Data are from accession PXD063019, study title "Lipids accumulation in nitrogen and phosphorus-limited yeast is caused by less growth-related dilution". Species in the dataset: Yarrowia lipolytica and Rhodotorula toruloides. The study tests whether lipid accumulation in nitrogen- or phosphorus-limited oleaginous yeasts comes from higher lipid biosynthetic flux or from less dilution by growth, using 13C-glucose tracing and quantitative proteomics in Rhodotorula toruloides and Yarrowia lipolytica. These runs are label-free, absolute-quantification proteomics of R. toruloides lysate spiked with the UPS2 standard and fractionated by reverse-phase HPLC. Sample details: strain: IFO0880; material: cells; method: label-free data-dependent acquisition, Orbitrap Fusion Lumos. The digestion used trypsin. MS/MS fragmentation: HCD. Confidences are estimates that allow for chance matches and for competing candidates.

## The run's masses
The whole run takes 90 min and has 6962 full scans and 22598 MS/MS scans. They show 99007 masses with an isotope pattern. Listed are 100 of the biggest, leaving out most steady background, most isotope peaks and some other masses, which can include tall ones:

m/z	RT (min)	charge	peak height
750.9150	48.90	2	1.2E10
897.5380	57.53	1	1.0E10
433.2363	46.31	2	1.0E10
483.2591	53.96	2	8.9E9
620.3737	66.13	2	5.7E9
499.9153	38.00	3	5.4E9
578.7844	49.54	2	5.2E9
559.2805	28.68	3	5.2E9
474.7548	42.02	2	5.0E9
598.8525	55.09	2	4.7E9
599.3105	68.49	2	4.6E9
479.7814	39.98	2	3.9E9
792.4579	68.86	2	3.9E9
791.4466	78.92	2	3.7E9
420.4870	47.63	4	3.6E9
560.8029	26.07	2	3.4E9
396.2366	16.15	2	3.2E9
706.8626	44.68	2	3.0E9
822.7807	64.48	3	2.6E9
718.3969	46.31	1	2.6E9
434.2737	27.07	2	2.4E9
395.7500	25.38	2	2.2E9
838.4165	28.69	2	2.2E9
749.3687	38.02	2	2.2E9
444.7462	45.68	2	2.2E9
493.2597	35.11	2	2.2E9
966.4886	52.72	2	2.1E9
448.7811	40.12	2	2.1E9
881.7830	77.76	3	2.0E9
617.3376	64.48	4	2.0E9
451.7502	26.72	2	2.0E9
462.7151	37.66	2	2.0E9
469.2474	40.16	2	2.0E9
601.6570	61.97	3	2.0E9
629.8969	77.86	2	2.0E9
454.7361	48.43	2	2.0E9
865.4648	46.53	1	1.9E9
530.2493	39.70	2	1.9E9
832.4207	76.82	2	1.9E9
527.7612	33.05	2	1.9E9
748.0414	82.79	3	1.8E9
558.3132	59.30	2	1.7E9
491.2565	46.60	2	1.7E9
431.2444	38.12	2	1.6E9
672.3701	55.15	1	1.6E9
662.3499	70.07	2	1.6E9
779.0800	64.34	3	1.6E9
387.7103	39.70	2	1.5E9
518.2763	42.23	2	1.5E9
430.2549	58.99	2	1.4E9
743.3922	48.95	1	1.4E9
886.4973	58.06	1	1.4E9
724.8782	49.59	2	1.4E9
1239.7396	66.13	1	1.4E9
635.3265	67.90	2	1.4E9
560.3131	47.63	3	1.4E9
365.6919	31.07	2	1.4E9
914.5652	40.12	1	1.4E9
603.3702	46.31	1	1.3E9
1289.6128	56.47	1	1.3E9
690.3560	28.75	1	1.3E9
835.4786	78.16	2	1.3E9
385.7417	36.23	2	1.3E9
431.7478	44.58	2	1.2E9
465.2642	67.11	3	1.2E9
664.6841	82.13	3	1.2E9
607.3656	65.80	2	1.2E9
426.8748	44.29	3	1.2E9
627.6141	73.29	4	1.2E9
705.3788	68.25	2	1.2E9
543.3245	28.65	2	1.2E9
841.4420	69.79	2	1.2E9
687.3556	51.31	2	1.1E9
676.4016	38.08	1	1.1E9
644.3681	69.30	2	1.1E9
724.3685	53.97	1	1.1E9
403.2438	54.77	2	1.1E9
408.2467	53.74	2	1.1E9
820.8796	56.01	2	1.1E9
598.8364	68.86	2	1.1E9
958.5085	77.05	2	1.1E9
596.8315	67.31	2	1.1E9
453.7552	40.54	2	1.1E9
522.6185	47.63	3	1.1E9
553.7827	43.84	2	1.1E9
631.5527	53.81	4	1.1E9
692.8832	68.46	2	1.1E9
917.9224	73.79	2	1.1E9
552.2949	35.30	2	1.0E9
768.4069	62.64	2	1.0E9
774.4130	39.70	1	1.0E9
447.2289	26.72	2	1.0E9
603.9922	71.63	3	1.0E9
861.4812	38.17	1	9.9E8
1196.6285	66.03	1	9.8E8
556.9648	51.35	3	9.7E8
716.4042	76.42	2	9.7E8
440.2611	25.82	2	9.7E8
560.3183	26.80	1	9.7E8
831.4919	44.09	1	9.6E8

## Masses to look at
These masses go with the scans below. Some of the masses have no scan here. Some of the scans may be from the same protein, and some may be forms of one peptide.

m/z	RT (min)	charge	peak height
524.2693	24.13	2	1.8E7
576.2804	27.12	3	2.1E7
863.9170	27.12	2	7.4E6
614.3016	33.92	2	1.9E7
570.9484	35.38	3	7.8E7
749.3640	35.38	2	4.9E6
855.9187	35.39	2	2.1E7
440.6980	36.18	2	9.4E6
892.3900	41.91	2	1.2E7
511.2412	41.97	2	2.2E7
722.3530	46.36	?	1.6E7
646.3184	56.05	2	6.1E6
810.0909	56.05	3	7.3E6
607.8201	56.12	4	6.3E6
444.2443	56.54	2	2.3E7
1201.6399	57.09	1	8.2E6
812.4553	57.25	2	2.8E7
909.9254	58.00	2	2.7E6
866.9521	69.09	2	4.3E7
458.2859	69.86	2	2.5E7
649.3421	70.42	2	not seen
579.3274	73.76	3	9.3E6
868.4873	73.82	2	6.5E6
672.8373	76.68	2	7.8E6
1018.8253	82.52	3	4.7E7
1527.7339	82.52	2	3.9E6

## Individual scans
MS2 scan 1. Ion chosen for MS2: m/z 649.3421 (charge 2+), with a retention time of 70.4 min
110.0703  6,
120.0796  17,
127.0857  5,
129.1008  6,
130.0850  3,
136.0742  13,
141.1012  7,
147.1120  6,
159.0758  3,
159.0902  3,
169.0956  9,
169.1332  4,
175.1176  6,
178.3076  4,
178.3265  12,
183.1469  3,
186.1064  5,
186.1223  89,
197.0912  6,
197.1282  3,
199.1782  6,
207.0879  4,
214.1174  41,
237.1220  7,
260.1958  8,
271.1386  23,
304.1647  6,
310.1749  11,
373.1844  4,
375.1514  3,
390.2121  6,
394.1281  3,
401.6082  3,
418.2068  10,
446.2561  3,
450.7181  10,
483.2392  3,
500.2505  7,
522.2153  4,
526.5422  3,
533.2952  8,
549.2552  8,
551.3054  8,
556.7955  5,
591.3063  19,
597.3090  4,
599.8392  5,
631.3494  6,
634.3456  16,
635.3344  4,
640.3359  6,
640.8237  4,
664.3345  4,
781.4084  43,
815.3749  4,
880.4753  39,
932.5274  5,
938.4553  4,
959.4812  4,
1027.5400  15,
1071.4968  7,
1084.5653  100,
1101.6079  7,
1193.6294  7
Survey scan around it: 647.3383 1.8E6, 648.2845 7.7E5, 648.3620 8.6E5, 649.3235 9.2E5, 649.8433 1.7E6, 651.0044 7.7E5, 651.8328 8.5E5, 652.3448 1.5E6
Top hit: NVGFVFTSADLK
Confidence: almost certain
Marked peaks:
mz,ion
147.1120,y(1)
260.1958,y(2)
446.2561,y(4)
533.2952,y(5)
634.3456,y(6)
781.4084,y(7)
880.4753,y(8)
1027.5400,y(9)
1084.5653,y(10)
214.1174,b(2)
271.1386,b(3)
418.2068,b(4)
664.3345,b(6)
129.1008,y(1)-H2O
130.0850,y(1)-NH3
197.0912,b(2)-NH3
500.2505,b(5)-NH3
186.1223,a(2)
390.2121,a(4)
640.3359,precursor-H2O(2+)
640.8237,precursor-NH3(2+)
159.0758,int(SA)
304.1647,int(VGF)
375.1514,int(TSAD)
120.0796,F immonium

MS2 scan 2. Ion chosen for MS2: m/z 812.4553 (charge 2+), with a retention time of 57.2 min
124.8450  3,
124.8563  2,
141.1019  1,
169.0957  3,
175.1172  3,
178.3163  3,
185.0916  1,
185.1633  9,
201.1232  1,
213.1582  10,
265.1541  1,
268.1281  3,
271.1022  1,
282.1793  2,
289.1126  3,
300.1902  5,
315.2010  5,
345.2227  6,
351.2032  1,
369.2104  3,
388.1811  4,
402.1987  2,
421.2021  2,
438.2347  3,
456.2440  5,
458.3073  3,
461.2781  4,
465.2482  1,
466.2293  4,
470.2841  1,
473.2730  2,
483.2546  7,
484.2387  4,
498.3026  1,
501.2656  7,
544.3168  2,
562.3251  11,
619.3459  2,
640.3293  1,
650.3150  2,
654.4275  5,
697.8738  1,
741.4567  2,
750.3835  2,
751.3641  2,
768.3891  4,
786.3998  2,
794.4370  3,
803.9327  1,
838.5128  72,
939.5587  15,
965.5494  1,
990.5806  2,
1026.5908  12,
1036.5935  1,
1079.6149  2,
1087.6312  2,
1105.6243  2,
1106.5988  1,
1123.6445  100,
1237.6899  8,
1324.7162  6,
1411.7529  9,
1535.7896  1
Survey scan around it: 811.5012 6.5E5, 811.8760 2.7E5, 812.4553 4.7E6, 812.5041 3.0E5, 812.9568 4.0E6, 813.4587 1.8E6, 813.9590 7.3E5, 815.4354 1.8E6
Top hit: VLSSNPSTPSPVIGIR
Confidence: almost certain
Marked peaks:
mz,ion
175.1172,y(1)
345.2227,y(3)
458.3073,y(4)
654.4275,y(6)
741.4567,y(7)
838.5128,y(8)
939.5587,y(9)
470.2841,y(9)(2+)
1026.5908,y(10)
1123.6445,y(11)
562.3251,y(11)(2+)
1237.6899,y(12)
619.3459,y(12)(2+)
1324.7162,y(13)
1411.7529,y(14)
213.1582,b(2)
300.1902,b(3)
501.2656,b(5)
786.3998,b(8)
461.2781,y(9)-H2O(2+)
1105.6243,y(11)-H2O
282.1793,b(3)-H2O
369.2104,b(4)-H2O
483.2546,b(5)-H2O
484.2387,b(5)-NH3
768.3891,b(8)-H2O
185.1633,a(2)
473.2730,a(5)
803.9327,precursor-NH3(2+)
185.0916,int(PS)
201.1232,int(LS)
271.1022,int(SSN-H2O)
289.1126,int(SSN)
402.1987,int(LSSN)

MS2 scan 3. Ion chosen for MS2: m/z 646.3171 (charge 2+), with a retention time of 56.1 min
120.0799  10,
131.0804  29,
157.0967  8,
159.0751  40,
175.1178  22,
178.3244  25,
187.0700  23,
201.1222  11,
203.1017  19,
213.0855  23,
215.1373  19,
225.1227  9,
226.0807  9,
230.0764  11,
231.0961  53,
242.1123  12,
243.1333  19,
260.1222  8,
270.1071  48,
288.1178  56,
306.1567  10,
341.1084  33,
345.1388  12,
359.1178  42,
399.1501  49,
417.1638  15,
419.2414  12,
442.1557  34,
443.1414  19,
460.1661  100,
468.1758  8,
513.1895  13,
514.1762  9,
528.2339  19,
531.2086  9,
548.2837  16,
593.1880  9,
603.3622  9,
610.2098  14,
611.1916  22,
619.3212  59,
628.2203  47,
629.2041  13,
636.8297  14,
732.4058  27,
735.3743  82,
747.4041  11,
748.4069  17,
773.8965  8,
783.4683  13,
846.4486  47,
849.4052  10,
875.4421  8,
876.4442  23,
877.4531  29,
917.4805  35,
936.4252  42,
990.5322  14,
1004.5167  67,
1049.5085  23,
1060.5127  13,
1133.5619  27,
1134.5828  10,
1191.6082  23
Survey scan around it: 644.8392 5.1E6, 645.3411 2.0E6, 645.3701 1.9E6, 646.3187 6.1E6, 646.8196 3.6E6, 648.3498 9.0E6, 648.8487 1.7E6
Top hit: not identified

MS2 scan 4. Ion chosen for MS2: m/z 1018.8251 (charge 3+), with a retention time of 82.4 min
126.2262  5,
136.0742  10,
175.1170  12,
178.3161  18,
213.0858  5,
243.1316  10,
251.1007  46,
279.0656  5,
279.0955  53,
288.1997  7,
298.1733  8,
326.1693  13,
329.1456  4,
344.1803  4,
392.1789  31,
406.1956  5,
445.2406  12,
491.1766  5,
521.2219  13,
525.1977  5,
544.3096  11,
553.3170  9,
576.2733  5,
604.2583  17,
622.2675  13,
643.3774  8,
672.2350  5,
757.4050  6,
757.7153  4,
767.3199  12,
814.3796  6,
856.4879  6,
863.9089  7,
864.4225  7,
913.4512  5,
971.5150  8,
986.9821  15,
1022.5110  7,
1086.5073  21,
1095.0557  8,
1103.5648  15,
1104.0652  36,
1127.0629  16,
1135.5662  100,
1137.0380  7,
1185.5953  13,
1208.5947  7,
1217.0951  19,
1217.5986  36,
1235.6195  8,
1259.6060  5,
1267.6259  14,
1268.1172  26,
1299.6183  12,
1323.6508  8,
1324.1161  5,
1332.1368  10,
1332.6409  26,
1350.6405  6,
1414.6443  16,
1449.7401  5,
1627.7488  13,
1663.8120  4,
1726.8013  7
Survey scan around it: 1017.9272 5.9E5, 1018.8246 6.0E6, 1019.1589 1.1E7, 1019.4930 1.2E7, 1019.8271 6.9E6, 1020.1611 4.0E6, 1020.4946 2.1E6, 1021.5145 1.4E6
Top hit: DYIETYPSIFVVNVDNVGSNQM[Oxidation]HQIR
Confidence: almost certain
Marked peaks:
mz,ion
175.1170,y(1)
288.1997,y(2)
553.3170,y(4)
1086.5073,y(9)
1299.6183,y(11)
1414.6443,y(12)
1627.7488,y(14)
814.3796,y(14)(2+)
1726.8013,y(15)
863.9089,y(15)(2+)
913.4512,y(16)(2+)
986.9821,y(17)(2+)
1135.5662,y(20)(2+)
1217.0951,y(21)(2+)
1267.6259,y(22)(2+)
1332.1368,y(23)(2+)
279.0955,b(2)
392.1789,b(3)
521.2219,b(4)
622.2675,b(5)
406.1956,y(6)-NH3(2+)
1022.5110,y(9)-CH4SO
1235.6195,y(11)-CH4SO
1350.6405,y(12)-CH4SO
1103.5648,y(20)-CH4SO(2+)
1127.0629,y(20)-NH3(2+)
1208.5947,y(21)-NH3(2+)
604.2583,b(5)-H2O
767.3199,b(6)-H2O
251.1007,a(2)
243.1316,int(IE)
298.1733,int(PSI)
326.1693,int(IET-H2O)
329.1456,int(NVD)
344.1803,int(IET)
445.2406,int(PSIF)
544.3096,int(PSIFV)
643.3774,int(PSIFVV)
136.0742,Y immonium
1104.0652,y(20)-CH4SO(2+) isotope
1217.5986,y(21)(2+) isotope
1268.1172,y(22)(2+) isotope
1332.6409,y(23)(2+) isotope

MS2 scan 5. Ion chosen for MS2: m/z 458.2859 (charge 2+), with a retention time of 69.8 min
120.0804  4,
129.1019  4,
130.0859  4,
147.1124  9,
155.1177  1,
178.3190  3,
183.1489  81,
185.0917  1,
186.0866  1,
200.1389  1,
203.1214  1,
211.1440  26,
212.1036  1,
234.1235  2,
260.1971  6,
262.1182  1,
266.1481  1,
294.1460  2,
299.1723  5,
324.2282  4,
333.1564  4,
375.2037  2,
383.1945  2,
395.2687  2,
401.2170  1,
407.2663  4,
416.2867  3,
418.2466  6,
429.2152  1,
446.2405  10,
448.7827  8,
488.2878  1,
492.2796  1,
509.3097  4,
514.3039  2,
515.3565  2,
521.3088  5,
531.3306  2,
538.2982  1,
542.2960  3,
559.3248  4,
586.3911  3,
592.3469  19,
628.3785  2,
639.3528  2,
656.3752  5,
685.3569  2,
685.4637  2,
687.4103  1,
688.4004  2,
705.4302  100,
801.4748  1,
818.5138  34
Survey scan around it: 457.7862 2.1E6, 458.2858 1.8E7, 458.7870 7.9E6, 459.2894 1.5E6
Top hit: PILANFLK
Confidence: almost certain
Marked peaks:
mz,ion
147.1124,y(1)
260.1971,y(2)
407.2663,y(3)
521.3088,y(4)
592.3469,y(5)
705.4302,y(6)
818.5138,y(7)
211.1440,b(2)
324.2282,b(3)
395.2687,b(4)
509.3097,b(5)
656.3752,b(6)
129.1019,y(1)-H2O
130.0859,y(1)-NH3
688.4004,y(6)-NH3
492.2796,b(5)-NH3
639.3528,b(6)-NH3
183.1489,a(2)
628.3785,a(6)
186.0866,int(AN)
234.1235,int(NF-CO)
262.1182,int(NF)
299.1723,int(LAN)
333.1564,int(ANF)
375.2037,int(NFL)
446.2405,int(LANF)
120.0804,F immonium

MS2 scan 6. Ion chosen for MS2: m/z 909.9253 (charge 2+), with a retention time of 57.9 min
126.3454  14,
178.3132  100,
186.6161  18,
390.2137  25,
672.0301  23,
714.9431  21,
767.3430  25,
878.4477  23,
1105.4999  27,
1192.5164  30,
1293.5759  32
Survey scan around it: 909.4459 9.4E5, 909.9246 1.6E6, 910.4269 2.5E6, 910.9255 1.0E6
Top hit: LAC[Nethylmaleimide]LTSGGDSAGMNAAVR
Confidence: about even
Marked peaks:
mz,ion
1105.4999,y(12)
1192.5164,y(13)
1293.5759,y(14)

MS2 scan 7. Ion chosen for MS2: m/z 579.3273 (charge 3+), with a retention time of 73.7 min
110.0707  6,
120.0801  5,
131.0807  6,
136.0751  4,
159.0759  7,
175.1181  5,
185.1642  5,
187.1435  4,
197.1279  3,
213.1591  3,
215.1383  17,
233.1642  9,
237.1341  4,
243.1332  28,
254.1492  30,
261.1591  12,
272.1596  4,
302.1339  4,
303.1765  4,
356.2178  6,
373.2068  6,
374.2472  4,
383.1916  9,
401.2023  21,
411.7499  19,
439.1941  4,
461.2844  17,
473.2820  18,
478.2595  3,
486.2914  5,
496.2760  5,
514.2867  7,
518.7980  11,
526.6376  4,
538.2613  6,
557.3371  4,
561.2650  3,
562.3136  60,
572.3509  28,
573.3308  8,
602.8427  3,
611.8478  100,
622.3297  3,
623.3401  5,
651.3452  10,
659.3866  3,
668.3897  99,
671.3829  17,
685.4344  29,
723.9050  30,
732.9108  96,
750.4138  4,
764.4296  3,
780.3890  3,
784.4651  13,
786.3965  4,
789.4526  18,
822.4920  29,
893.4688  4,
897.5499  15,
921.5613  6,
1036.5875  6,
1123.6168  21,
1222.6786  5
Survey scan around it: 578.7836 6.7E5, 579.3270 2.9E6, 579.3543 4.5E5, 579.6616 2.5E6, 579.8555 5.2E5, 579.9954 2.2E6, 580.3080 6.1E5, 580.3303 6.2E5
Top hit: GTIEIVSDVHLVVAGAR
Confidence: almost certain
Marked peaks:
mz,ion
175.1181,y(1)
303.1765,y(3)
473.2820,y(5)
572.3509,y(6)
685.4344,y(7)
822.4920,y(8)
411.7499,y(8)(2+)
921.5613,y(9)
461.2844,y(9)(2+)
1036.5875,y(10)
518.7980,y(10)(2+)
1123.6168,y(11)
562.3136,y(11)(2+)
1222.6786,y(12)
611.8478,y(12)(2+)
668.3897,y(13)(2+)
732.9108,y(14)(2+)
789.4526,y(15)(2+)
526.6376,y(15)(3+)
159.0759,b(2)
272.1596,b(3)
401.2023,b(4)
514.2867,b(5)
602.8427,y(12)-H2O(2+)
659.3866,y(13)-H2O(2+)
723.9050,y(14)-H2O(2+)
254.1492,b(3)-H2O
383.1916,b(4)-H2O
496.2760,b(5)-H2O
623.3401,b(12)-H2O(2+)
131.0807,a(2)
373.2068,a(4)
486.2914,a(5)
185.1642,int(IV-CO)
187.1435,int(TI-CO)
197.1279,int(TI-H2O)
213.1591,int(IV)
215.1383,int(TI)
237.1341,int(VH)
243.1332,int(IE)
302.1339,int(VSD)
356.2178,int(IEI)
439.1941,int(SDVH)
110.0707,H immonium

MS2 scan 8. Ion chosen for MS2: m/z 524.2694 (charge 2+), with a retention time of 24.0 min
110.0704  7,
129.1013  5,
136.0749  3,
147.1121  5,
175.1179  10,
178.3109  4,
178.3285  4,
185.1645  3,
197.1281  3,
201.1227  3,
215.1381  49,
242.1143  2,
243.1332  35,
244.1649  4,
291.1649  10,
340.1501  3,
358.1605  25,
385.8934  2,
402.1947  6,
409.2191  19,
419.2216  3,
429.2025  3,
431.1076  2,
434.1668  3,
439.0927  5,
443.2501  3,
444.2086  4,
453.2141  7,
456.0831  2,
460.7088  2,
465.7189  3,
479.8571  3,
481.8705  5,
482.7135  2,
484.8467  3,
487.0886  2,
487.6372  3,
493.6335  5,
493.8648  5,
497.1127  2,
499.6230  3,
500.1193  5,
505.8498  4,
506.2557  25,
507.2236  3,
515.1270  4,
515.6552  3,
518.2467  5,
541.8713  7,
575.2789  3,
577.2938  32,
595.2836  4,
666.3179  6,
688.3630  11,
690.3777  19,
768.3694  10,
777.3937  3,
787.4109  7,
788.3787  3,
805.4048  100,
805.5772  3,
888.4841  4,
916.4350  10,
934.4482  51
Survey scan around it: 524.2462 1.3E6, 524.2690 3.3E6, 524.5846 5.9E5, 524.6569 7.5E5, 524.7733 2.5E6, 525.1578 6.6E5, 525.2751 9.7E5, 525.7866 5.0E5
Top hit: IEDLASQGSK
Confidence: almost certain
Marked peaks:
mz,ion
147.1121,y(1)
291.1649,y(3)
419.2216,y(4)
506.2557,y(5)
577.2938,y(6)
690.3777,y(7)
805.4048,y(8)
934.4482,y(9)
243.1332,b(2)
358.1605,b(3)
129.1013,y(1)-H2O
402.1947,y(4)-NH3
788.3787,y(8)-NH3
916.4350,y(9)-H2O
340.1501,b(3)-H2O
215.1381,a(2)

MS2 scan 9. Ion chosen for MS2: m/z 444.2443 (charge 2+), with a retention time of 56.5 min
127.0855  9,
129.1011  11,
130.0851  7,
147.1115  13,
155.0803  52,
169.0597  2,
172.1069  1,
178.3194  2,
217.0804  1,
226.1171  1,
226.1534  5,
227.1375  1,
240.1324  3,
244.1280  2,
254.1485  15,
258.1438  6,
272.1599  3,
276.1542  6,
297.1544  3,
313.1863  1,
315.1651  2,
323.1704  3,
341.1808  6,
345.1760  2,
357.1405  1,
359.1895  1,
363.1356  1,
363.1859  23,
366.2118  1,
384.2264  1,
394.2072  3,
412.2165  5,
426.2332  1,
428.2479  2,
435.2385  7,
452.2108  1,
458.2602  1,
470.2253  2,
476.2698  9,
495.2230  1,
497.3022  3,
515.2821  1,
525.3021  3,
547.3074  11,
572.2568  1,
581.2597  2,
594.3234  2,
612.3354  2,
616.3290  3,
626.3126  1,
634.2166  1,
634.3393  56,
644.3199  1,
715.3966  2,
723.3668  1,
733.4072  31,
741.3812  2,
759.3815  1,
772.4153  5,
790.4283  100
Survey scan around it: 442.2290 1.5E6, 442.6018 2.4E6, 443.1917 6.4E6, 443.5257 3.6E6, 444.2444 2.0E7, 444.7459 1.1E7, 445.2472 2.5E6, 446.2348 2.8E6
Top hit: KESAVEPK
Confidence: more likely than not
Marked peaks:
mz,ion
147.1115,y(1)
272.1599,y(5)(2+)
759.3815,y(7)
258.1438,b(2)
345.1760,b(3)
515.2821,b(5)
644.3199,b(6)
741.3812,b(7)
129.1011,y(1)-H2O
130.0851,y(1)-NH3
226.1534,y(2)-H2O
227.1375,y(2)-NH3
525.3021,y(5)-H2O
612.3354,y(6)-H2O
240.1324,b(2)-H2O
626.3126,b(6)-H2O
723.3668,b(7)-H2O
616.3290,a(6)
435.2385,precursor-H2O(2+)

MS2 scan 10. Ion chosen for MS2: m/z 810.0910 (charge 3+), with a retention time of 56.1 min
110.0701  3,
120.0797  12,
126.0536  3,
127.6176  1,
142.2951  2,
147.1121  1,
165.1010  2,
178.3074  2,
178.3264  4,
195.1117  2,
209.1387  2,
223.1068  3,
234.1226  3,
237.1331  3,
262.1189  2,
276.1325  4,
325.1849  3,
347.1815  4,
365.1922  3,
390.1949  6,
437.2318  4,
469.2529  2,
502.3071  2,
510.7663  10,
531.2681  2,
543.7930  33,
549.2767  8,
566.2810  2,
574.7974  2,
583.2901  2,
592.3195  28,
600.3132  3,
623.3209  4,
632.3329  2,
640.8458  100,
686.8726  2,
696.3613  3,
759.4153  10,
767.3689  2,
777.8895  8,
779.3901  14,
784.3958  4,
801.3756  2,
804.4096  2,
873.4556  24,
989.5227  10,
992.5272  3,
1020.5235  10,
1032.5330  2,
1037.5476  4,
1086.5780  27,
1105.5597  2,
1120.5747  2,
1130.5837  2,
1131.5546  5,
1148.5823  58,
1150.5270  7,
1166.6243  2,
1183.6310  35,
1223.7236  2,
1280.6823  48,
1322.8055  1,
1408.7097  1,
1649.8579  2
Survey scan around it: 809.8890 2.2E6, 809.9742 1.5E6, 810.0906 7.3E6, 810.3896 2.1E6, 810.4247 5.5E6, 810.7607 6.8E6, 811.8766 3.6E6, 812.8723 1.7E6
Top hit: HVQPSPLNFQPPPPIPQNAHGR
Confidence: almost certain
Marked peaks:
mz,ion
779.3901,y(7)
390.1949,y(7)(2+)
989.5227,y(9)
1086.5780,y(10)
543.7930,y(10)(2+)
1183.6310,y(11)
592.3195,y(11)(2+)
1280.6823,y(12)
640.8458,y(12)(2+)
1032.5330,y(19)(2+)
237.1331,b(2)
365.1922,b(3)
549.2767,b(5)
759.4153,b(7)
873.4556,b(8)
437.2318,b(8)(2+)
1020.5235,b(9)
510.7663,b(9)(2+)
1148.5823,b(10)
574.7974,b(10)(2+)
623.3209,b(11)(2+)
632.3329,y(12)-NH3(2+)
696.3613,y(13)-NH3(2+)
347.1815,b(3)-H2O
531.2681,b(5)-H2O
1131.5546,b(10)-NH3
566.2810,b(10)-NH3(2+)
209.1387,a(2)
992.5272,a(9)
804.4096,precursor-NH3(3+)
195.1117,int(PP)
234.1226,int(NF-CO)
262.1189,int(NF)
276.1325,int(FQ)
325.1849,int(VQP)
600.3132,int(PLNFQ)
110.0701,H immonium
120.0797,F immonium

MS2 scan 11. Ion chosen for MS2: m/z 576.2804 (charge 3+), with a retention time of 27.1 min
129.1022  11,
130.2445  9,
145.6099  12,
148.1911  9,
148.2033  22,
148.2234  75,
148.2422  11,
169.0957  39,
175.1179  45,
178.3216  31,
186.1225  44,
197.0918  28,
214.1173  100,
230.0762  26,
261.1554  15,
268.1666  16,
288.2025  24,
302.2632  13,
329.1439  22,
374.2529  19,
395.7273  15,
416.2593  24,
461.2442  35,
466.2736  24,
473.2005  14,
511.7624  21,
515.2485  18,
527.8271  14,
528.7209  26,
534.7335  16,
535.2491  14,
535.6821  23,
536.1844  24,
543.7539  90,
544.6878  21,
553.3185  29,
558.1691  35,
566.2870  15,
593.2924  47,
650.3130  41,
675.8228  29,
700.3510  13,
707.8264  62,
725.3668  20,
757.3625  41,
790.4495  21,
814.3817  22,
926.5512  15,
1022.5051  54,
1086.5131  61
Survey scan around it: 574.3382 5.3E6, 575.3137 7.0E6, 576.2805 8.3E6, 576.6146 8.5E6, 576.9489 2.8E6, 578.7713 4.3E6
Against scan 4, the neutral mass is about 1327.63 Da lighter. Shared peaks include scan 4's y(1), y(2), y(4), y(9) and y(14)(2+).
Top hit: VNVDNVGSNQM[Oxidation]HQIR
Confidence: almost certain
Marked peaks:
mz,ion
175.1179,y(1)
288.2025,y(2)
416.2593,y(3)
553.3185,y(4)
700.3510,y(5)
515.2485,y(8)(2+)
1086.5131,y(9)
543.7539,y(9)(2+)
593.2924,y(10)(2+)
650.3130,y(11)(2+)
707.8264,y(12)(2+)
757.3625,y(13)(2+)
814.3817,y(14)(2+)
214.1173,b(2)
1022.5051,y(9)-CH4SO
511.7624,y(9)-CH4SO(2+)
535.2491,y(9)-NH3(2+)
675.8228,y(12)-CH4SO(2+)
197.0918,b(2)-NH3
186.1225,a(2)
230.0762,int(DN)
329.1439,int(NVD)

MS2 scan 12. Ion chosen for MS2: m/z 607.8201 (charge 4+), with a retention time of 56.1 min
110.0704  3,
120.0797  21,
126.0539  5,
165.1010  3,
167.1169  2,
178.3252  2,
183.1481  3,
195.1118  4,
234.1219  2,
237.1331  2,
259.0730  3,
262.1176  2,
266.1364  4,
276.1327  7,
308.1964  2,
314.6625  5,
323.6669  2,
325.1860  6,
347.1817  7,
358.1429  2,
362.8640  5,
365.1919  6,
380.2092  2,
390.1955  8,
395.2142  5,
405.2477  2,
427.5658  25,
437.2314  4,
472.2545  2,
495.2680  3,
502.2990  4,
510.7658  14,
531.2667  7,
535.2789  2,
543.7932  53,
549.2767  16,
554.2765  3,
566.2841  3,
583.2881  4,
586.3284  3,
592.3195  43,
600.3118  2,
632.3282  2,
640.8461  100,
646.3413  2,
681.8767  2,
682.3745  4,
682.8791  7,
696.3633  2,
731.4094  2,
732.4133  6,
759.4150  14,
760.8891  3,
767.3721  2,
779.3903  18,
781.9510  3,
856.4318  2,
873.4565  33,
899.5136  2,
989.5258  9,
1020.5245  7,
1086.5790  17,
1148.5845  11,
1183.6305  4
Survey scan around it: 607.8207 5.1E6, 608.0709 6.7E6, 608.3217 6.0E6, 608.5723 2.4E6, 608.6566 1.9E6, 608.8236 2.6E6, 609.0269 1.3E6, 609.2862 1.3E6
The same neutral mass as scan 10, in a different charge state and at about the same time. Recurring here: scan 10's y(7), y(7)(2+), y(9), y(10), y(10)(2+), y(11), y(11)(2+) and y(12)(2+).
Top hit: HVQPSPLNFQPPPPIPQNAHGR
Confidence: almost certain
Marked peaks:
mz,ion
554.2765,y(5)
779.3903,y(7)
390.1955,y(7)(2+)
989.5258,y(9)
495.2680,y(9)(2+)
1086.5790,y(10)
543.7932,y(10)(2+)
362.8640,y(10)(3+)
1183.6305,y(11)
592.3195,y(11)(2+)
395.2142,y(11)(3+)
640.8461,y(12)(2+)
427.5658,y(12)(3+)
237.1331,b(2)
365.1919,b(3)
549.2767,b(5)
323.6669,b(6)(2+)
759.4150,b(7)
380.2092,b(7)(2+)
873.4565,b(8)
437.2314,b(8)(2+)
1020.5245,b(9)
510.7658,b(9)(2+)
1148.5845,b(10)
535.2789,y(10)-NH3(2+)
632.3282,y(12)-NH3(2+)
696.3633,y(13)-NH3(2+)
347.1817,b(3)-H2O
531.2667,b(5)-H2O
266.1364,b(5)-H2O(2+)
314.6625,b(6)-H2O(2+)
856.4318,b(8)-NH3
566.2841,b(10)-NH3(2+)
167.1169,int(PP-CO)
195.1118,int(PP)
234.1219,int(NF-CO)
262.1176,int(NF)
276.1327,int(FQ)
308.1964,int(PPI)
325.1860,int(VQP)
405.2477,int(PPPI)
472.2545,int(PLNF)
502.2990,int(PPPPI)
600.3118,int(PLNFQ)
110.0704,H immonium
120.0797,F immonium

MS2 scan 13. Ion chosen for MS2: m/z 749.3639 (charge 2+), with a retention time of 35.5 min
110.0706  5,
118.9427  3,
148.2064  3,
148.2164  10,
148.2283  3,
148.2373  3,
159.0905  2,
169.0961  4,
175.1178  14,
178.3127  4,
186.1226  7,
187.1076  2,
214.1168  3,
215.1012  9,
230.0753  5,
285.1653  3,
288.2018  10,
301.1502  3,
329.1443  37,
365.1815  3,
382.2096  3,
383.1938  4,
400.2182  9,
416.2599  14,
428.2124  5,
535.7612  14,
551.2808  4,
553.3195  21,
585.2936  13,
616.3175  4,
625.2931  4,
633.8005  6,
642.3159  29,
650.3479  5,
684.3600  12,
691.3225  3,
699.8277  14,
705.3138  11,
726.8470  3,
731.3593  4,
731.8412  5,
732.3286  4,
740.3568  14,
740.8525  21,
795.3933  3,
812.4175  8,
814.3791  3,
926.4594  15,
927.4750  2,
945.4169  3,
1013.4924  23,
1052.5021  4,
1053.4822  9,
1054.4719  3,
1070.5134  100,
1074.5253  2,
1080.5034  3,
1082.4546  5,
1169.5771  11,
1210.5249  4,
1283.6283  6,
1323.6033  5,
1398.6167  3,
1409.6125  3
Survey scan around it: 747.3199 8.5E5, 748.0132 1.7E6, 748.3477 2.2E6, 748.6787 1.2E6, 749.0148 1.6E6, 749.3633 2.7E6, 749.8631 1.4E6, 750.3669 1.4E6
Against scan 11, this peptide measures about 229.11 Da lighter. Shared peaks include scan 11's y(1), y(2), y(3) and y(4). Shifted by that mass, divided by the ion's charge: that scan's y(11)(2+) to 535.7612 (y(9)(2+) here), y(14)(2+) to 699.8277 (y(12)(2+) here).
Top hit: VDNVGSNQMHQIR
Confidence: almost certain
Marked peaks:
mz,ion
175.1178,y(1)
288.2018,y(2)
416.2599,y(3)
553.3195,y(4)
684.3600,y(5)
812.4175,y(6)
926.4594,y(7)
1013.4924,y(8)
1070.5134,y(9)
535.7612,y(9)(2+)
1169.5771,y(10)
585.2936,y(10)(2+)
1283.6283,y(11)
642.3159,y(11)(2+)
699.8277,y(12)(2+)
215.1012,b(2)
329.1443,b(3)
428.2124,b(4)
1082.4546,b(10)
1210.5249,b(11)
1323.6033,b(12)
795.3933,y(6)-NH3
1052.5021,y(9)-H2O
1053.4822,y(9)-NH3
633.8005,y(11)-NH3(2+)
691.3225,y(12)-NH3(2+)
187.1076,a(2)
301.1502,a(3)
400.2182,a(4)
1054.4719,a(10)
740.3568,precursor-H2O(2+)
740.8525,precursor-NH3(2+)
186.1226,int(NV-CO)
214.1168,int(NV)
230.0753,int(DN)
110.0706,H immonium

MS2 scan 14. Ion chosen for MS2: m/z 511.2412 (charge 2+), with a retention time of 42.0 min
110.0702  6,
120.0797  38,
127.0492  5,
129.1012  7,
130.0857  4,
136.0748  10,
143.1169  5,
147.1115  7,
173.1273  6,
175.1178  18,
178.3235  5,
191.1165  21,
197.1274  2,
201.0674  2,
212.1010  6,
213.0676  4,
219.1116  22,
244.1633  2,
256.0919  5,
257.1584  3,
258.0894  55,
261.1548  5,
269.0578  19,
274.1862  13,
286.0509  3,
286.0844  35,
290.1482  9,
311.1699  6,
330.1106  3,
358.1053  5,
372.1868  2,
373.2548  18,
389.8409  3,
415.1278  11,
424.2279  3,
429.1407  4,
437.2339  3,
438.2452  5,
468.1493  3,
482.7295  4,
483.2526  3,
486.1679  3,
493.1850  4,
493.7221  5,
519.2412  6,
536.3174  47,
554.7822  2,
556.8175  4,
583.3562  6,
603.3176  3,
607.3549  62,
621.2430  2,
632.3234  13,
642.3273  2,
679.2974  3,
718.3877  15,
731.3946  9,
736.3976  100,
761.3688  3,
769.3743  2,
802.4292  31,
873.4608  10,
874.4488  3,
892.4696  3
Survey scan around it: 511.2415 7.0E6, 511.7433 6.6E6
Top hit: GC[Nethylmaleimide]EAYVVR
Confidence: almost certain
Marked peaks:
mz,ion
175.1178,y(1)
274.1862,y(2)
373.2548,y(3)
536.3174,y(4)
607.3549,y(5)
736.3976,y(6)
482.7295,y(7)(2+)
286.0844,b(2)
415.1278,b(3)
486.1679,b(4)
257.1584,y(2)-NH3
718.3877,y(6)-H2O
468.1493,b(4)-H2O
258.0894,a(2)
330.1106,int(C[Nethylmaleimide]E-CO)
358.1053,int(C[Nethylmaleimide]E)
429.1407,int(C[Nethylmaleimide]EA)
136.0748,Y immonium
Likely co-fragmented peptide: FAAVLEENK, charge 2, m/z 510.77; its peaks: y(1) 147.1115, b(2) 219.1116, y(2) 261.1548, b(3) 290.1482, y(4) 519.2412, y(5) 632.3234, y(6) 731.3946, y(7) 802.4292, y(8) 873.4608

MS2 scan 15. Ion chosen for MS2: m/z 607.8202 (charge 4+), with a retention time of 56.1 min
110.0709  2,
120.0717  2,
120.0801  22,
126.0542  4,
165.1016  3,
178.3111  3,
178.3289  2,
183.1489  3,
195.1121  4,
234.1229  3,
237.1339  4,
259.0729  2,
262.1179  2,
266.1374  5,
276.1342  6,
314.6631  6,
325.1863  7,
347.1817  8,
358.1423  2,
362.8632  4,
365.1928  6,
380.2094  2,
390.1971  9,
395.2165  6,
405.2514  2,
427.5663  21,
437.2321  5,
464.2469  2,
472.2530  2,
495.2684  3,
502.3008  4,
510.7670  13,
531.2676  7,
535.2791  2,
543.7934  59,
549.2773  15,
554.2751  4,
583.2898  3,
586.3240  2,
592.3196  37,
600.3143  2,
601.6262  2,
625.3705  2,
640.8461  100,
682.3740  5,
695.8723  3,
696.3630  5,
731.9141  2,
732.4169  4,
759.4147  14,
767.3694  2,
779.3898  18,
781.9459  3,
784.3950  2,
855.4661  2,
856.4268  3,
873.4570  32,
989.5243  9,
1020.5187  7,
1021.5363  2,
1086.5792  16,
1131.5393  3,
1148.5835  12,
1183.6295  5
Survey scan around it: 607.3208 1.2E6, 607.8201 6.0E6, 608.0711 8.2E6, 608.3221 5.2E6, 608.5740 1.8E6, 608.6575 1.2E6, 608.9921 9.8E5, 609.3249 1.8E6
The same precursor as scan 12 and at about the same time. The peaks in common include scan 12's y(10), y(10)(2+), y(10)(3+), y(11), y(11)(2+), y(11)(3+), y(12)(2+) and y(12)(3+).
Top hit: HVQPSPLNFQPPPPIPQNAHGR
Confidence: almost certain
Marked peaks:
mz,ion
554.2751,y(5)
779.3898,y(7)
390.1971,y(7)(2+)
989.5243,y(9)
495.2684,y(9)(2+)
1086.5792,y(10)
543.7934,y(10)(2+)
362.8632,y(10)(3+)
1183.6295,y(11)
592.3196,y(11)(2+)
395.2165,y(11)(3+)
640.8461,y(12)(2+)
427.5663,y(12)(3+)
237.1339,b(2)
365.1928,b(3)
549.2773,b(5)
759.4147,b(7)
380.2094,b(7)(2+)
873.4570,b(8)
437.2321,b(8)(2+)
1020.5187,b(9)
510.7670,b(9)(2+)
1148.5835,b(10)
535.2791,y(10)-NH3(2+)
696.3630,y(13)-NH3(2+)
347.1817,b(3)-H2O
531.2676,b(5)-H2O
266.1374,b(5)-H2O(2+)
314.6631,b(6)-H2O(2+)
856.4268,b(8)-NH3
1021.5363,b(19)-H2O(2+)
195.1121,int(PP)
234.1229,int(NF-CO)
262.1179,int(NF)
276.1342,int(FQ)
325.1863,int(VQP)
405.2514,int(PPPI)
472.2530,int(PLNF)
502.3008,int(PPPPI)
600.3143,int(PLNFQ)
110.0709,H immonium
120.0801,F immonium

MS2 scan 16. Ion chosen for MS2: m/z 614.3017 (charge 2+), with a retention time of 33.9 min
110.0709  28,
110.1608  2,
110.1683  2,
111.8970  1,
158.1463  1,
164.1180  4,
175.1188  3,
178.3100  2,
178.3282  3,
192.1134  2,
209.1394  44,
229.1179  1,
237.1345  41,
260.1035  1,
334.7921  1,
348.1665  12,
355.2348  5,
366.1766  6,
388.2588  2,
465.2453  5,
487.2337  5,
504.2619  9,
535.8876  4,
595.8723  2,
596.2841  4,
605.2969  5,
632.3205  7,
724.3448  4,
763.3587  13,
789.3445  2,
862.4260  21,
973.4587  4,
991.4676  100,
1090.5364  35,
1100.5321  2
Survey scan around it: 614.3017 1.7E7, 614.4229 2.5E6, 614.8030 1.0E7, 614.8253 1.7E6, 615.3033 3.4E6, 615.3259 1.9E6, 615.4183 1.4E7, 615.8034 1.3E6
Top hit: HVEVMQPTMR
Confidence: almost certain
Marked peaks:
mz,ion
175.1188,y(1)
504.2619,y(4)
632.3205,y(5)
763.3587,y(6)
862.4260,y(7)
991.4676,y(8)
1090.5364,y(9)
237.1345,b(2)
366.1766,b(3)
465.2453,b(4)
596.2841,b(5)
724.3448,b(6)
487.2337,y(4)-NH3
973.4587,y(8)-H2O
348.1665,b(3)-H2O
209.1394,a(2)
605.2969,precursor-H2O(2+)
229.1179,int(VE)
110.0709,H immonium

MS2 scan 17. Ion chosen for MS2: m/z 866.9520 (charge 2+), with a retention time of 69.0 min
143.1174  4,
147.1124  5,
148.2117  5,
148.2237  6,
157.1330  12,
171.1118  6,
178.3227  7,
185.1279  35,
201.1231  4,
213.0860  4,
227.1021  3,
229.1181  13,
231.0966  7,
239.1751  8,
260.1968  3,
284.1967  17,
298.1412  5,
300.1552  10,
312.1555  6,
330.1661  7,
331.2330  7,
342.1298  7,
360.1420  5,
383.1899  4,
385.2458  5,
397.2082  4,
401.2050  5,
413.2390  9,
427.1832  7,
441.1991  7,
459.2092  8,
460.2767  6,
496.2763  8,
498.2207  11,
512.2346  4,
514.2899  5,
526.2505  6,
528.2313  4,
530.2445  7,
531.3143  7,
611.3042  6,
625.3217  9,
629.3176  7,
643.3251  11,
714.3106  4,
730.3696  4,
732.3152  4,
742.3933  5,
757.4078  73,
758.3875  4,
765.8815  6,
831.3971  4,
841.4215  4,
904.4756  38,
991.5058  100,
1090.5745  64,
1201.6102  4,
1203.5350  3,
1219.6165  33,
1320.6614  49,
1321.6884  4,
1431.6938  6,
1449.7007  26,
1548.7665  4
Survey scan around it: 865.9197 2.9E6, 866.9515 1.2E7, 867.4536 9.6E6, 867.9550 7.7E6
Top hit: IAVETEVSFPEAEAIK
Confidence: almost certain
Marked peaks:
mz,ion
147.1124,y(1)
260.1968,y(2)
331.2330,y(3)
460.2767,y(4)
531.3143,y(5)
757.4078,y(7)
904.4756,y(8)
991.5058,y(9)
1090.5745,y(10)
1219.6165,y(11)
1320.6614,y(12)
1449.7007,y(13)
1548.7665,y(14)
185.1279,b(2)
284.1967,b(3)
413.2390,b(4)
514.2899,b(5)
643.3251,b(6)
742.3933,b(7)
1201.6102,y(11)-H2O
1431.6938,y(13)-H2O
765.8815,y(14)-H2O(2+)
496.2763,b(5)-H2O
625.3217,b(6)-H2O
157.1330,a(2)
385.2458,a(4)
143.1174,int(AV-CO)
171.1118,int(AV)
201.1231,int(VE-CO)
213.0860,int(ET-H2O)
227.1021,int(PE)
229.1181,int(VE)
231.0966,int(ET)
298.1412,int(PEA)
300.1552,int(AVE)
312.1555,int(VET-H2O)
330.1661,int(VET)
342.1298,int(ETE-H2O)
360.1420,int(ETE)
401.2050,int(AVET)
427.1832,int(PEAE)
459.2092,int(VETE)
498.2207,int(PEAEA)
611.3042,int(PEAEAI)

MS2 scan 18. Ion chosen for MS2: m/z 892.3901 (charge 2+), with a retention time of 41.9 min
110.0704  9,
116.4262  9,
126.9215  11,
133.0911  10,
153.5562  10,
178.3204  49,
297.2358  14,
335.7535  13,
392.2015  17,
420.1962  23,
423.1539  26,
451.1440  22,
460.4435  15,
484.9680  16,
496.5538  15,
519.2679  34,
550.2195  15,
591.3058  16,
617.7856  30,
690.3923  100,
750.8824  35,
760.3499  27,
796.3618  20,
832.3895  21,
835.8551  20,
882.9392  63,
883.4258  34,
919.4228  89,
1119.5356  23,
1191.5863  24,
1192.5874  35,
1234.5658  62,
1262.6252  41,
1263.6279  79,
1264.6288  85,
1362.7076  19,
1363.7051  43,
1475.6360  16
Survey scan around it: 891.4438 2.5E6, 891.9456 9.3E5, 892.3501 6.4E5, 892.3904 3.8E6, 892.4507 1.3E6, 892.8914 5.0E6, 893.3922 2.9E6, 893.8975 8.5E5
Top hit: IC[Trioxidation]DAVDSISSTASSHSR
Confidence: about even
Marked peaks:
mz,ion
832.3895,y(8)
919.4228,y(9)
1119.5356,y(11)
1234.5658,y(12)
617.7856,y(12)(2+)
760.3499,y(15)(2+)
835.8551,y(16)(2+)
451.1440,b(4)
550.2195,b(5)
423.1539,a(4)
110.0704,H immonium

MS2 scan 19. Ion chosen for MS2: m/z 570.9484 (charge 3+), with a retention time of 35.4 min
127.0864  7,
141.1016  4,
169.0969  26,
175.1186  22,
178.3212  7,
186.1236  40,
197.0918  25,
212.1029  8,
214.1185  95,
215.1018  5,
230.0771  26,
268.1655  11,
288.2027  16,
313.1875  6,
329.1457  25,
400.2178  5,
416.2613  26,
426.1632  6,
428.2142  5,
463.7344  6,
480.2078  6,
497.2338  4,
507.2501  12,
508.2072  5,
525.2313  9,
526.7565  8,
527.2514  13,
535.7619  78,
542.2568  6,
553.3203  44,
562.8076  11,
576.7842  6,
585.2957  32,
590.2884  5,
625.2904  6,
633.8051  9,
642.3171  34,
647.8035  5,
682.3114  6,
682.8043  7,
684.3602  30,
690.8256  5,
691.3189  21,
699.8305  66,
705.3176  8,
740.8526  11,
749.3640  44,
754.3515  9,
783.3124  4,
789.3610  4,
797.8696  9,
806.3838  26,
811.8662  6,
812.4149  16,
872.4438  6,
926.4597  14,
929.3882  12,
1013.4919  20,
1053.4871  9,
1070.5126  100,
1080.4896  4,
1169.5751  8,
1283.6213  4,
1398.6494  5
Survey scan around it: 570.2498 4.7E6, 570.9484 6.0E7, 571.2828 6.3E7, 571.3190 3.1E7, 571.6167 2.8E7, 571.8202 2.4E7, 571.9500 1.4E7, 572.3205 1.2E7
Relative to scan 11, this peptide measures about 16.00 Da lighter. Recurring here: that scan's b(2), y(1), y(2), y(3) and y(4). Moved by the same mass, divided by the ion's charge: scan 11's y(5) to 684.3602, y(8)(2+) to 507.2501, y(9) to 1070.5126, y(9)(2+) to 535.7619, y(10)(2+) to 585.2957.
Top hit: VNVDNVGSNQMHQIR
Confidence: almost certain
Marked peaks:
mz,ion
175.1186,y(1)
288.2027,y(2)
416.2613,y(3)
553.3203,y(4)
684.3602,y(5)
812.4149,y(6)
926.4597,y(7)
463.7344,y(7)(2+)
1013.4919,y(8)
507.2501,y(8)(2+)
1070.5126,y(9)
535.7619,y(9)(2+)
1169.5751,y(10)
585.2957,y(10)(2+)
1283.6213,y(11)
642.3171,y(11)(2+)
1398.6494,y(12)
699.8305,y(12)(2+)
749.3640,y(13)(2+)
806.3838,y(14)(2+)
214.1185,b(2)
313.1875,b(3)
428.2142,b(4)
542.2568,b(5)
1053.4871,y(9)-NH3
526.7565,y(9)-H2O(2+)
527.2514,y(9)-NH3(2+)
576.7842,y(10)-NH3(2+)
633.8051,y(11)-NH3(2+)
690.8256,y(12)-H2O(2+)
691.3189,y(12)-NH3(2+)
740.8526,y(13)-NH3(2+)
797.8696,y(14)-NH3(2+)
197.0918,b(2)-NH3
525.2313,b(5)-NH3
186.1236,a(2)
400.2178,a(4)
215.1018,int(VD)
230.0771,int(DN)
329.1457,int(NVD)

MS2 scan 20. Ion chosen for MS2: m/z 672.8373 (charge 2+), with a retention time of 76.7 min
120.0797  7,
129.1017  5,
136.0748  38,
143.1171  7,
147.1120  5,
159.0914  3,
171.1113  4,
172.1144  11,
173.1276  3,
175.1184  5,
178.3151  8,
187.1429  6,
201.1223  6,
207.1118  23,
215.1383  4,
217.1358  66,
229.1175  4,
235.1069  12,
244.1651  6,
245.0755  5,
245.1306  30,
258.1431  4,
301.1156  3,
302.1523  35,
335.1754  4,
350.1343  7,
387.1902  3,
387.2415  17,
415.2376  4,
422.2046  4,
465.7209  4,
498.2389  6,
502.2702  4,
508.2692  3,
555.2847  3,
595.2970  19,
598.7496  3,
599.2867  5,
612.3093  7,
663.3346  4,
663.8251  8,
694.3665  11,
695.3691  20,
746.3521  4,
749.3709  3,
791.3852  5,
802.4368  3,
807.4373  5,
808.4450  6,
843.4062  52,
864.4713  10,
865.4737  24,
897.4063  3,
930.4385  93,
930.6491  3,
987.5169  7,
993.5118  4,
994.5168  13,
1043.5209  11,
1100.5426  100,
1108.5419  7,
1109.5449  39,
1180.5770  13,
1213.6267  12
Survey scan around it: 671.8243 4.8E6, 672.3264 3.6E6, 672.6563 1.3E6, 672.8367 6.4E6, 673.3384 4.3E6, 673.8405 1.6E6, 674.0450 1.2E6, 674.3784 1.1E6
Top hit: MLGISPFTYGMK
Confidence: almost certain
Marked peaks:
mz,ion
147.1120,y(1)
335.1754,y(3)
498.2389,y(4)
599.2867,y(5)
746.3521,y(6)
843.4062,y(7)
422.2046,y(7)(2+)
930.4385,y(8)
465.7209,y(8)(2+)
1043.5209,y(9)
1100.5426,y(10)
1213.6267,y(11)
245.1306,b(2)
302.1523,b(3)
415.2376,b(4)
502.2702,b(5)
129.1017,y(1)-H2O
217.1358,a(2)
387.2415,a(4)
663.8251,precursor-H2O(2+)
143.1171,int(LG-CO)
171.1113,int(LG)
173.1276,int(IS-CO)
201.1223,int(IS)
258.1431,int(GIS)
120.0797,F immonium
136.0748,Y immonium

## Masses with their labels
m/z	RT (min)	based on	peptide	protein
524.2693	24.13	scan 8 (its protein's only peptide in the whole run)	IEDLASQGSK	Uncharacterized protein (A0A0K3CS32) (rests on one peptide)
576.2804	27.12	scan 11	VNVDNVGSNQM[Oxidation]HQIR	Large ribosomal subunit protein uL10 (A0A0K3C9A2)
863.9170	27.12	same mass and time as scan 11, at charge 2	VNVDNVGSNQM[Oxidation]HQIR	Large ribosomal subunit protein uL10 (A0A0K3C9A2)
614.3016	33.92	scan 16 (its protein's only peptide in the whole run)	HVEVMQPTMR	Uncharacterized protein (A0A2S9ZVY6) (rests on one peptide)
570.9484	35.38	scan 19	VNVDNVGSNQMHQIR	Large ribosomal subunit protein uL10 (A0A0K3C9A2)
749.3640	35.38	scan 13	VDNVGSNQMHQIR	Large ribosomal subunit protein uL10 (A0A0K3C9A2)
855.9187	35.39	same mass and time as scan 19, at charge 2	VNVDNVGSNQMHQIR	Large ribosomal subunit protein uL10 (A0A0K3C9A2)
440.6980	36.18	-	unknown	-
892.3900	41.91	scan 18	IC[Trioxidation]DAVDSISSTASSHSR (only a guess)	ATP-dependent 6-phosphofructokinase (A0A061AT57), if the peptide is right
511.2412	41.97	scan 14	GC[Nethylmaleimide]EAYVVR	ATP-dependent 6-phosphofructokinase (A0A061AT57)
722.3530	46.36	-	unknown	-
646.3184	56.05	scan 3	unknown	-
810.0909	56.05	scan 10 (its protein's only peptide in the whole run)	HVQPSPLNFQPPPPIPQNAHGR	mRNA 3'-end-processing protein (A0A511KQU4) (rests on one peptide)
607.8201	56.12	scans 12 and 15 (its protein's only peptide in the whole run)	HVQPSPLNFQPPPPIPQNAHGR	mRNA 3'-end-processing protein (A0A511KQU4) (rests on one peptide)
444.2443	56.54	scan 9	KESAVEPK (uncertain)	Cullin-1 (A0A2S9ZY05), if the peptide is right
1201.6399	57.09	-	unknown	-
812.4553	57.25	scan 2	VLSSNPSTPSPVIGIR	ATP-dependent 6-phosphofructokinase (A0A061AT57)
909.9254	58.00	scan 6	LAC[Nethylmaleimide]LTSGGDSAGMNAAVR (uncertain)	ATP-dependent 6-phosphofructokinase (A0A061AT57), if the peptide is right
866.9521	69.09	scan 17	IAVETEVSFPEAEAIK	Large ribosomal subunit protein uL10 (A0A0K3C9A2)
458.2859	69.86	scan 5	PILANFLK	Cullin-1 (A0A2S9ZY05)
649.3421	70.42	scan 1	NVGFVFTSADLK	Large ribosomal subunit protein uL10 (A0A0K3C9A2)
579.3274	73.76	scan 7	GTIEIVSDVHLVVAGAR	Large ribosomal subunit protein uL10 (A0A0K3C9A2)
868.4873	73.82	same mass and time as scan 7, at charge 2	GTIEIVSDVHLVVAGAR	Large ribosomal subunit protein uL10 (A0A0K3C9A2)
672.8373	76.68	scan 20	MLGISPFTYGMK	Large ribosomal subunit protein uL10 (A0A0K3C9A2)
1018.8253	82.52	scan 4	DYIETYPSIFVVNVDNVGSNQM[Oxidation]HQIR	Large ribosomal subunit protein uL10 (A0A0K3C9A2)
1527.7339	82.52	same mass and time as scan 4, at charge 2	DYIETYPSIFVVNVDNVGSNQM[Oxidation]HQIR	Large ribosomal subunit protein uL10 (A0A0K3C9A2)

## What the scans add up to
- Scans 1, 4, 7, 11, 13, 17, 19 and 20: 7 peptides of Large ribosomal subunit protein uL10 (FGENESH: predicted gene_2.252, A0A0K3C9A2). These scans cover residues 17-42, 83-94, 148-164, 175-186 and 249-264 of its 347 residues.
- Scans 2 and 14: 2 peptides of ATP-dependent 6-phosphofructokinase (RHTO0S_03e10418g, A0A061AT57). These scans cover residues 83-90 and 419-434 of its 871 residues. Scans 6 and 18 may belong here too.